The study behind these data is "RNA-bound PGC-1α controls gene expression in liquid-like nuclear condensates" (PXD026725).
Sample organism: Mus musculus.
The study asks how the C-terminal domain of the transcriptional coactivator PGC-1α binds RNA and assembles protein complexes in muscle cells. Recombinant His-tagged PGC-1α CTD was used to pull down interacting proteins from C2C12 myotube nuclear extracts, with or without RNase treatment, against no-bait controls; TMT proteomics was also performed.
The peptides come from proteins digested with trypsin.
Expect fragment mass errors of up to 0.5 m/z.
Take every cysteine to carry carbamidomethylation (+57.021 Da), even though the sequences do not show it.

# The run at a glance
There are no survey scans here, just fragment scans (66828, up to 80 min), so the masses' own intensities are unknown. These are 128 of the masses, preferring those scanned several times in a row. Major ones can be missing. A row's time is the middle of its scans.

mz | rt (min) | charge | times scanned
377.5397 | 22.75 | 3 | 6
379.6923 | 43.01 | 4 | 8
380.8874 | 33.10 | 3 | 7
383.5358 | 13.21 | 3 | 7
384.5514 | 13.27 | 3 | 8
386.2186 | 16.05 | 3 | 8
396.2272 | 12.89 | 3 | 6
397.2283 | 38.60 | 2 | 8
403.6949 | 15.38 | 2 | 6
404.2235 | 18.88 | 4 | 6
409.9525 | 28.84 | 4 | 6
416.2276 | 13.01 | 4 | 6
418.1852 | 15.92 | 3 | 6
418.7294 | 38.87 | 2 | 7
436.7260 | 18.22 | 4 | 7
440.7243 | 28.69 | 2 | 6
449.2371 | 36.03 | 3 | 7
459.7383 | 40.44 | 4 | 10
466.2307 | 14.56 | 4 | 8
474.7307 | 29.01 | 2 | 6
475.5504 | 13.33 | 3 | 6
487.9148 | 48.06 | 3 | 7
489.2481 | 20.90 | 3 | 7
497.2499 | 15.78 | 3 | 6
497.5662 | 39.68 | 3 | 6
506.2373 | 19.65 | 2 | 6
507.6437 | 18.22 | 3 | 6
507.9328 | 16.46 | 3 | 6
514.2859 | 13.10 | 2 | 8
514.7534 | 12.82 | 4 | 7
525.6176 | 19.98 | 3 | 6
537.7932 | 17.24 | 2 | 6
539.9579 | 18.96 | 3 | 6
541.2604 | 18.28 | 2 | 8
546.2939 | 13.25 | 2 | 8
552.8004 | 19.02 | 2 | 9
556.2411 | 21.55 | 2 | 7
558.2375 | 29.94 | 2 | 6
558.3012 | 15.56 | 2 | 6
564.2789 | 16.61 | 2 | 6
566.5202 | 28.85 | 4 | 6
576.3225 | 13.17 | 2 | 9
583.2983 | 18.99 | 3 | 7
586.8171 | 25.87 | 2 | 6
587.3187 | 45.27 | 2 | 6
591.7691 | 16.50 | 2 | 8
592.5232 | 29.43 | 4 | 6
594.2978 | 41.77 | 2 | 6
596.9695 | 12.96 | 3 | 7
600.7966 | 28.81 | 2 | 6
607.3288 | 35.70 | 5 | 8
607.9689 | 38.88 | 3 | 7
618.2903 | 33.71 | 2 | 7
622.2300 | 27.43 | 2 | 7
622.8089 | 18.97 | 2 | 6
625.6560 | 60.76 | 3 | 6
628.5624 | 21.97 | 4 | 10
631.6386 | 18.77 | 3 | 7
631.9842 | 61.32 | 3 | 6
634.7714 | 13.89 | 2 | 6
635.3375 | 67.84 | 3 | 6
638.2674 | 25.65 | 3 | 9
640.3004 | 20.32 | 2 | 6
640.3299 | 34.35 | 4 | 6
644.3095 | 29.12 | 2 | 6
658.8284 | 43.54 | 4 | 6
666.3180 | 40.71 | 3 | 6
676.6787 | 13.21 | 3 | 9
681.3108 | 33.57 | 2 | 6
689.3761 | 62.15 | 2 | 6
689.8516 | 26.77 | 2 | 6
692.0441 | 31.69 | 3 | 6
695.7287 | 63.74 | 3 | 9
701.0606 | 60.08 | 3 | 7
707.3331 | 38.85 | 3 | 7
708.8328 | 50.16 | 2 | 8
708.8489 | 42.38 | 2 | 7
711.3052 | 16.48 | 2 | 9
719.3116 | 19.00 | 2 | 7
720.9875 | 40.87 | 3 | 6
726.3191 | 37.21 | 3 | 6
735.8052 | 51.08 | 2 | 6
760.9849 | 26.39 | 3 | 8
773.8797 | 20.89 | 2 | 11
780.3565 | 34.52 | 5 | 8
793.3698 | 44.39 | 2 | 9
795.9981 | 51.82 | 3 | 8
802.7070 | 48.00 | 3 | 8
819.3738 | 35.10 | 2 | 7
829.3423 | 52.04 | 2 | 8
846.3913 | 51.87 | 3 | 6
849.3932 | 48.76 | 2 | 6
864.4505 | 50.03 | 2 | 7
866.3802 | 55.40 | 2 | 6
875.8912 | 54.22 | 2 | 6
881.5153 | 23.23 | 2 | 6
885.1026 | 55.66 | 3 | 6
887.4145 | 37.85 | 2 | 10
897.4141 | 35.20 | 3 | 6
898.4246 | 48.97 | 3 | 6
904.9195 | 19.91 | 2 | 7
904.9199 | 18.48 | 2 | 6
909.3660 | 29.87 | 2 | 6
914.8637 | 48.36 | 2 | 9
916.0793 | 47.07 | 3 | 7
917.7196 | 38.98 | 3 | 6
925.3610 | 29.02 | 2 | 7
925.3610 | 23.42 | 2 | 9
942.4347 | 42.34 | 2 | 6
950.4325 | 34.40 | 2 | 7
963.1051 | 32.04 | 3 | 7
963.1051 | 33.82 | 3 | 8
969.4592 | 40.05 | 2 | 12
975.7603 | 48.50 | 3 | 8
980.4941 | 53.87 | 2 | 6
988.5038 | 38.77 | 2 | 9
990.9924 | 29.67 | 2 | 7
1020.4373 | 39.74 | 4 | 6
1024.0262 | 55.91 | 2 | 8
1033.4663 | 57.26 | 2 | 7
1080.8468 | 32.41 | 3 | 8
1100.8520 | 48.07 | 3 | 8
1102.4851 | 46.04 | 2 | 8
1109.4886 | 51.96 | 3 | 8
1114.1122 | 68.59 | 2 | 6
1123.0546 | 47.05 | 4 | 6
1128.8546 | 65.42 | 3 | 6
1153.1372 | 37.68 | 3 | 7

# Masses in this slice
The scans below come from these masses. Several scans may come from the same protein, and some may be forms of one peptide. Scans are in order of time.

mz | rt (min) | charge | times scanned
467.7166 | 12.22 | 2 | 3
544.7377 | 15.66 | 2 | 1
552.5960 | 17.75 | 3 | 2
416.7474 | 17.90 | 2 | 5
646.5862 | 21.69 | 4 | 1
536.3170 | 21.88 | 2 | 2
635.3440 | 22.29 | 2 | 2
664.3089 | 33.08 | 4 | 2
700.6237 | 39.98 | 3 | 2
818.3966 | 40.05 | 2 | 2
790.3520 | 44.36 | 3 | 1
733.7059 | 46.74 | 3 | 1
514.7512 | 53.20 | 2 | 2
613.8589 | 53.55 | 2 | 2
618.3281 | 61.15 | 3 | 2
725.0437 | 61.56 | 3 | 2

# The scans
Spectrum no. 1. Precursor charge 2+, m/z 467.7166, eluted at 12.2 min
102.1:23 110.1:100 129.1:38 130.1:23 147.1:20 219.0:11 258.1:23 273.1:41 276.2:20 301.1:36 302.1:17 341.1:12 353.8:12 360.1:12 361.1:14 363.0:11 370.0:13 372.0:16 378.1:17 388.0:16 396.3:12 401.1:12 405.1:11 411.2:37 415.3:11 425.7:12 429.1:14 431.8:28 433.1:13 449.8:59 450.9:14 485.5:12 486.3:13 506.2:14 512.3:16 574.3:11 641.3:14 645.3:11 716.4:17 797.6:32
Ion assignments: y1 +K at 147.1; y2 +E at 276.2; y3 +E at 405.1; y4 +T at 506.2; y6 +YQ at 797.6; b2 +HY at 301.1; b3 +Q at 429.1; y1-H2O at 129.1; y2-H2O at 258.1; b3-H2O at 411.2; b4-H2O at 512.3; b5-H2O at 641.3; a2 at 273.1; a3 at 401.1
First choice: HYQTEEK [99%]

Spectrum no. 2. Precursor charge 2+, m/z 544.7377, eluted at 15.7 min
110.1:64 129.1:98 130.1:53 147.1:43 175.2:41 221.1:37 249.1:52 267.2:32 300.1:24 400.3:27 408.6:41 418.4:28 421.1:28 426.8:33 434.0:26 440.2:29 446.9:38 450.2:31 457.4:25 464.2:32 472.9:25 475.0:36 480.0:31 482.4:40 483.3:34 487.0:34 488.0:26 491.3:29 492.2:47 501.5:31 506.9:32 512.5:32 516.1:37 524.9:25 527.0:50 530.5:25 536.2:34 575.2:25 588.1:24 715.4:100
Ion assignments: -
First choice: unidentified

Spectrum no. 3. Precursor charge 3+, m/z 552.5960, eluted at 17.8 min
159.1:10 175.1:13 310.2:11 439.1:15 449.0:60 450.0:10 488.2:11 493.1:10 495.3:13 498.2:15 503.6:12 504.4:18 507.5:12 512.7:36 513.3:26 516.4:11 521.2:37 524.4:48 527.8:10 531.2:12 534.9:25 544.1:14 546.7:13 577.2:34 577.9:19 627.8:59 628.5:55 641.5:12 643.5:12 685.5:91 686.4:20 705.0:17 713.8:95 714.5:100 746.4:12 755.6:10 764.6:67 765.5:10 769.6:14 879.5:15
Ion assignments: y1 +R at 175.1; y7 at 643.5; y9^2 +PR at 449.0; y10^2 +Q at 512.7; y11^2 +E at 577.2; y12^2 +T at 627.8; y13^2 +D at 685.5; y14^2 +G at 713.8; y15^2 +T at 764.6; b10^2 at 507.5; b14^2 at 641.5; y14-H2O^2 at 705.0; b10-H2O^2 at 498.2; precursor-H2O^3 at 546.7
First choice: GATGDTEQPRGPGGAER [99%]

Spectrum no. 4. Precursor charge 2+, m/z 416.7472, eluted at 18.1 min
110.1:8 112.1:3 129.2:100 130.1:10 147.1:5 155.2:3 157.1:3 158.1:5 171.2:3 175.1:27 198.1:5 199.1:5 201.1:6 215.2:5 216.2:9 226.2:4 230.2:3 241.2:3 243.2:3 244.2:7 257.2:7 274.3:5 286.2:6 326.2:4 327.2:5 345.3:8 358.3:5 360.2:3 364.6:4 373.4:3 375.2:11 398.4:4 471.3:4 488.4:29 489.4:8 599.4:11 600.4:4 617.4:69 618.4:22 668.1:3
Ion assignments: y1 +R at 175.1; y2 +V at 274.3; y3 +T at 375.2; y4 +I at 488.4; y5 +E at 617.4; y6^2 +K at 373.4; b2 +SK at 216.2; b3 +E at 345.3; y1-H2O at 157.1; y1-NH3 at 158.1; y2-NH3 at 257.2; y3-NH3 at 358.3; y5-H2O at 599.4; b2-H2O at 198.1; b3-H2O at 327.2; y4 M+1 at 489.4; y5 M+1 at 618.4
First choice: SKEITVR [98%]

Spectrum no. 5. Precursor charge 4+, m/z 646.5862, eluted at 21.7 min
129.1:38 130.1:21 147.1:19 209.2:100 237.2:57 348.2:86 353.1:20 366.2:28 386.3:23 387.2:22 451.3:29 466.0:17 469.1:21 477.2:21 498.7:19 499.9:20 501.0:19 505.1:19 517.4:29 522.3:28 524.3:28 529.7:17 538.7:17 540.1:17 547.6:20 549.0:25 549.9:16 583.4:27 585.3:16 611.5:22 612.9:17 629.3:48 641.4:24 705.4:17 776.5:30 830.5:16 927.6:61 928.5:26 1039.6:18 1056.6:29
Ion assignments: -
First choice: unidentified

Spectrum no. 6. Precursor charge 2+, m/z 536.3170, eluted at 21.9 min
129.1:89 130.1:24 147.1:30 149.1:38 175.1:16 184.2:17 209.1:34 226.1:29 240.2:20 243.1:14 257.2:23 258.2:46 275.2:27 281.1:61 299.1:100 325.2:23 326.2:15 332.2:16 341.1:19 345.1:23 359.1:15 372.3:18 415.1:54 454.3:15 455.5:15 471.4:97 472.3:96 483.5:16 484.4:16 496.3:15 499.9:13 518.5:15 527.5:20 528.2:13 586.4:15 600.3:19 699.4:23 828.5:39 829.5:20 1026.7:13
Ion assignments: y1 +R at 175.1; y8 at 829.5; y8^2 at 415.1; b2 +KN at 243.1; y4-H2O at 454.3; b2-NH3 at 226.1; b6 or y5 at 600.3; precursor-H2O^2 at 527.5
First choice: KNAASQLAIR [98%]

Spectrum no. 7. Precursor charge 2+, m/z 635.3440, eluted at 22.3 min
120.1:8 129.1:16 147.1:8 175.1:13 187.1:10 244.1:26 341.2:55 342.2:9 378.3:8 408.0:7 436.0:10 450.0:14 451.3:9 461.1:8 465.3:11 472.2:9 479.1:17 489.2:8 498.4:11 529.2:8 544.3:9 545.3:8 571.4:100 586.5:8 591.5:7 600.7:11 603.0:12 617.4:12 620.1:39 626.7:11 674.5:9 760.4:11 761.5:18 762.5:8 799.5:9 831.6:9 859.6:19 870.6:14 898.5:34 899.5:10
Ion assignments: -
First choice: no confident match

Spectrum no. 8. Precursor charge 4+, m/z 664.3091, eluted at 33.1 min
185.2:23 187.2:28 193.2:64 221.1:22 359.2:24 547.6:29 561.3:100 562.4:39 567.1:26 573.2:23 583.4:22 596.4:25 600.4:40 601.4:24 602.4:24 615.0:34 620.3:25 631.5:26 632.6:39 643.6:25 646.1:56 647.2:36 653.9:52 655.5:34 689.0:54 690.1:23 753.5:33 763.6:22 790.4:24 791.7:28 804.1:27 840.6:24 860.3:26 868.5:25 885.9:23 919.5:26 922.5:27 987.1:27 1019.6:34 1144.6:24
Ion assignments: y5 at 561.3; y7 +TQ at 790.4; y8 +E at 919.5; b10^2 at 596.4; b11^2 +D at 653.9; b13^2 +AQ at 753.5; b14^2 +T at 804.1; b15^2 +E at 868.5; y3-H2O at 359.2; y5 M+1 at 562.4
First choice: KKPFM[+15.9949]LDEEGDAQTEETQPSETK [90%]

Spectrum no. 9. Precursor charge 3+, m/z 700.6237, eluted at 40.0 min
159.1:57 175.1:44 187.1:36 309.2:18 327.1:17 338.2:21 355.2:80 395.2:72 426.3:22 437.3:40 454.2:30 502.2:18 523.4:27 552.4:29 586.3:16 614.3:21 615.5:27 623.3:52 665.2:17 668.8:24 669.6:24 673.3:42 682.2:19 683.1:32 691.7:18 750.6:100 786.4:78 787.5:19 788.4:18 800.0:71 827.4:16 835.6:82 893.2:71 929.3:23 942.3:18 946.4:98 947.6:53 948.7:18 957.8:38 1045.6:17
Ion assignments: y1 +R at 175.1; y2 +Y at 338.2; y3 +G at 395.2; y5 +YD at 673.3; y11^2 at 668.8; y12^2 +Y at 750.6; y13^2 +V at 800.0; y14^2 +A at 835.6; y15^2 +D at 893.2; y16^2 +E at 957.8; b2 +DA at 187.1; b5 +EDA at 502.2; a2 at 159.1
First choice: DAEDAVYGRDGYDYDGYR [99%]

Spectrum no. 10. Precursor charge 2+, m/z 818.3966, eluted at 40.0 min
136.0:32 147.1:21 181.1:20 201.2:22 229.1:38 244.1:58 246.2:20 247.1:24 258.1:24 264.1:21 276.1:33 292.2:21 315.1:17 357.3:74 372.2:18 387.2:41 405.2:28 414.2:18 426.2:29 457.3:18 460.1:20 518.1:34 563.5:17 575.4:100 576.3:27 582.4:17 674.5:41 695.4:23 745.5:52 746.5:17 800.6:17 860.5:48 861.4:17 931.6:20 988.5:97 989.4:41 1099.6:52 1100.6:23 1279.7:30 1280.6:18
Ion assignments: y1 +K at 147.1; y2 +E at 276.1; y3 +E at 405.2; y5 +GL at 575.4; y6 +V at 674.5; y7 +A at 745.5; y8 +D at 860.5; y9 +A at 931.6; y10 +G at 988.5; y12 +YQ at 1279.7; b2 +ID at 229.1; b3 +Q at 357.3; y2-H2O at 258.1; y3-H2O at 387.2; y9-H2O^2 at 457.3; y11-NH3 at 1099.6; y13-H2O^2 at 695.4; a2 at 201.2; Imm-Y at 136.0; y5 M+1 at 576.3; y7 M+1 at 746.5; y8 M+1 at 861.4; y10 M+1 at 989.4; y12 M+1 at 1280.6
First choice: IDQYQGADAVGLEEK [99%]

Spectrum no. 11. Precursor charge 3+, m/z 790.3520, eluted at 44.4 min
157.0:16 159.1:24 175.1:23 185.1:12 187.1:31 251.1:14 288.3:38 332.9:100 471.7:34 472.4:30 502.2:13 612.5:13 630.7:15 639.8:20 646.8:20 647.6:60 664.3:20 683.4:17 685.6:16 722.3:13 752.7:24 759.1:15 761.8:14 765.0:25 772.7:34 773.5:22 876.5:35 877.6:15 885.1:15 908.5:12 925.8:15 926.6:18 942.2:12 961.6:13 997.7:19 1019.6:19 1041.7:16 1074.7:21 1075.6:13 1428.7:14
Compared with scan 9, this peptide measures about 269.18 Da heavier. Shared peaks include scan 9's b2, b5 and y1. Moved by the same mass, divided by the ion's charge: that scan's y3 to 664.3 (y5 here), y5 to 942.2 (y7 here), y12^2 to 885.1 (y14^2 here).
Ion assignments: y1 +R at 175.1; y2 +L at 288.3; y5 +GYR at 664.3; y5^2 at 332.9; y7 +YD at 942.2; y7^2 at 471.7; y14^2 at 885.1; y17^3 +DAV at 685.6; b2 +DA at 187.1; b5 +EDA at 502.2; b18^2 at 1041.7; y1-H2O at 157.0; a2 at 159.1
First choice: DAEDAVYGRDGYDYDGYRLR [90%]

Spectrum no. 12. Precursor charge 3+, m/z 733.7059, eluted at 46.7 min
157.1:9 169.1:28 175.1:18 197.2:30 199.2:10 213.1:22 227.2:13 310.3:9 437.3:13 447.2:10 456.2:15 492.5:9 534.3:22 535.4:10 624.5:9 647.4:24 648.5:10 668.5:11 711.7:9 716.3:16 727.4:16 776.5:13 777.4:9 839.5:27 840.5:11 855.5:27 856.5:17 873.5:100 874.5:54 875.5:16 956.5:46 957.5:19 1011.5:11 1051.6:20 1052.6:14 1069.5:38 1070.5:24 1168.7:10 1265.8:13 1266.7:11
Ion assignments: y1 +R at 175.1; y5 at 447.2; y6 +S at 534.3; y7 +L at 647.4; y8 +E at 776.5; y9 +P at 873.5; y9^2 at 437.3; b2 +VG at 157.1; b9 at 839.5; b11 +PD at 1051.6; y9-H2O at 855.5; y6 M+1 at 535.4; y7 M+1 at 648.5; y8 M+1 at 777.4; b9 M+1 at 840.5; y9 M+1 at 874.5; b11 M+1 at 1052.6
First choice: VGVKPVGSDPDFQPELSGAGSR [90%]

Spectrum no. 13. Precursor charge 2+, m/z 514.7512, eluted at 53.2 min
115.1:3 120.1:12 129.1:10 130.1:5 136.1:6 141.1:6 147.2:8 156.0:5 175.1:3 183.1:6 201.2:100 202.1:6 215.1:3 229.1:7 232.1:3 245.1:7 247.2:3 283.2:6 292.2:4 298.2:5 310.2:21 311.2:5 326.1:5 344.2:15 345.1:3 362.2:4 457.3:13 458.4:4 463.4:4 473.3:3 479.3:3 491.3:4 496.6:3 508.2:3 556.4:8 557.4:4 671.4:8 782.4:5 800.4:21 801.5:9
Ion assignments: y1 +K at 147.2; y2 +Y at 310.2; y3 +F at 457.3; y4 +V at 556.4; y5 +D at 671.4; y6 +E at 800.4; b2 +DI at 229.1; b4 +ED at 473.3; y1-H2O at 129.1; y2-H2O at 292.2; y6-H2O at 782.4; a2 at 201.2; Imm-F at 120.1; Imm-Y at 136.1; y3 M+1 at 458.4; y6 M+1 at 801.5
First choice: DIEDVFYK [98%]

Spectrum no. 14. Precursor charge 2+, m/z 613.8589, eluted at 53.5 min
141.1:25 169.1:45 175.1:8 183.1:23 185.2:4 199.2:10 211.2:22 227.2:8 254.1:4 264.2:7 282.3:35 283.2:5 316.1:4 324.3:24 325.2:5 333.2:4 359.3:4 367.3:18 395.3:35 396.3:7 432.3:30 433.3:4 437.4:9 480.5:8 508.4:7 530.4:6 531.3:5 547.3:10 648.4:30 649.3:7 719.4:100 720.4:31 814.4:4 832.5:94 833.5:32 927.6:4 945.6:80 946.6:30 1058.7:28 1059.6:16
Ion assignments: y1 +R at 175.1; y3 +AS at 333.2; y4 +V at 432.3; y5 +D at 547.3; y6 +T at 648.4; y7 +A at 719.4; y8 +I at 832.5; y9 +L at 945.6; y10 +I at 1058.7; b2 +AP at 169.1; b3 +I at 282.3; b4 +L at 395.3; b5 +I at 508.4; y8-H2O at 814.4; y9-H2O at 927.6; b3-H2O at 264.2; a2 at 141.1; a3 at 254.1; a4 at 367.3; a5 at 480.5; b4 M+1 at 396.3; y4 M+1 at 433.3; y6 M+1 at 649.3; y7 M+1 at 720.4; y8 M+1 at 833.5; y9 M+1 at 946.6; y10 M+1 at 1059.6
First choice: APILIATDVASR [99%]

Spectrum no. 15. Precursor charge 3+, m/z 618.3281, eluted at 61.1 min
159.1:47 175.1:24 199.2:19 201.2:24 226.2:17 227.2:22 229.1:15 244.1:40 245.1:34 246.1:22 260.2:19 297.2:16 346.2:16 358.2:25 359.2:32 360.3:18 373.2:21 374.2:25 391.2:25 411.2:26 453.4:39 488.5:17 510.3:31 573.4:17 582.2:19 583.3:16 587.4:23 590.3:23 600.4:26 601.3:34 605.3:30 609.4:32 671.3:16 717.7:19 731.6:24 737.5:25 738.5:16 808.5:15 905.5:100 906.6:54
Ion assignments: y1 +R at 175.1; y3 +HV at 411.2; y4 +V at 510.3; y5 +V at 609.4; y6 +Q at 737.5; y7 +A at 808.5; y8 +P at 905.5; y8^2 at 453.4; y13^3 at 488.5; b2 +WG at 244.1; b3 +F at 391.2; b2-H2O at 226.2; b3-H2O at 373.2; b5-H2O at 601.3; Imm-W at 159.1; y8 M+1 at 906.6
First choice: WGFVESLEPAQVVHVR [99%]

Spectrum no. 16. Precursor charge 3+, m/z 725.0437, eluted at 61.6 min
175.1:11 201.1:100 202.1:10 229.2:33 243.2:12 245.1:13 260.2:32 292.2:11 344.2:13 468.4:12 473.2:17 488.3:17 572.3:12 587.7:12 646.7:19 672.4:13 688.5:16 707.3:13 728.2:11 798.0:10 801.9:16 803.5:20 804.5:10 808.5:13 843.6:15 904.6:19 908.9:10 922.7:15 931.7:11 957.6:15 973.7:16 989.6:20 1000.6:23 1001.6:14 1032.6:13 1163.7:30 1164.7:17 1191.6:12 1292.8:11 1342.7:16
Ion assignments: y2 +LK at 260.2; y4 +ID at 488.3; y9 at 1000.6; y10 +Y at 1163.7; y11^2 +K at 646.7; y12^2 +Y at 728.2; y13^2 +F at 801.9; y15^2 +DV at 908.9; b2 +DI at 229.2; b4 +ED at 473.2; b5 +V at 572.3; b9^2 at 587.7; b14^2 at 843.6; b16^2 +ID at 957.6; y2-NH3 at 243.2; a2 at 201.1; y9 M+1 at 1001.6; y10 M+1 at 1164.7
First choice: DIEDVFYKYGAIRDIDLK [99%]

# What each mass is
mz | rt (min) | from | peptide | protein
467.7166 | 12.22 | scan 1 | HYQTEEK | Gtf2f2
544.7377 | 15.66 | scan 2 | unknown | -
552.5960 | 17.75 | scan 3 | GATGDTEQPRGPGGAER | Dnttip1
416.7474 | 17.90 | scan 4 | SKEITVR | Ddx5
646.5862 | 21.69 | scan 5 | unknown | -
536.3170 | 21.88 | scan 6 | KNAASQLAIR | Mrpl45
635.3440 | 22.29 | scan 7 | unknown | -
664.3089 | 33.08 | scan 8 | KKPFM[+15.9949]LDEEGDAQTEETQPSETK | Eif2s2
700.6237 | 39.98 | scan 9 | DAEDAVYGRDGYDYDGYR | Srsf1
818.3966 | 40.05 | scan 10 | IDQYQGADAVGLEEK | Txnl1
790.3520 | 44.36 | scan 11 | DAEDAVYGRDGYDYDGYRLR | Srsf1
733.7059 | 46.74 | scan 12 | VGVKPVGSDPDFQPELSGAGSR | Txnl1
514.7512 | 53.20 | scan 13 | DIEDVFYK | Srsf1
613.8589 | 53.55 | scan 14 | APILIATDVASR | Ddx5 (or a close relative)
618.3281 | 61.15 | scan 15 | WGFVESLEPAQVVHVR | Mrpl45
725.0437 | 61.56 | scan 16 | DIEDVFYKYGAIRDIDLK | Srsf1

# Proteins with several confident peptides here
- Scans 4 and 14: 2 peptides of Probable ATP-dependent RNA helicase DDX5 (Ddx5, Q61656). These scans cover residues 79-85 and 392-403 of its 614 residues. 1 of the peptides could also come from a close relative.
- Scans 6 and 15: 2 peptides of Large ribosomal subunit protein mL45 (Mrpl45, Q9D0Q7). These scans cover residues 114-123 and 183-198 of its 306 residues.
- Scans 9, 11, 13 and 16: 4 peptides of Serine/arginine-rich splicing factor 1 (Srsf1, Q6PDM2). These scans cover residues 31-48 and 66-85 of its 248 residues.
- Scans 10 and 12: 2 peptides of Thioredoxin-like protein 1 (Txnl1, Q8CDN6). These scans cover residues 2-23 and 88-102 of its 289 residues.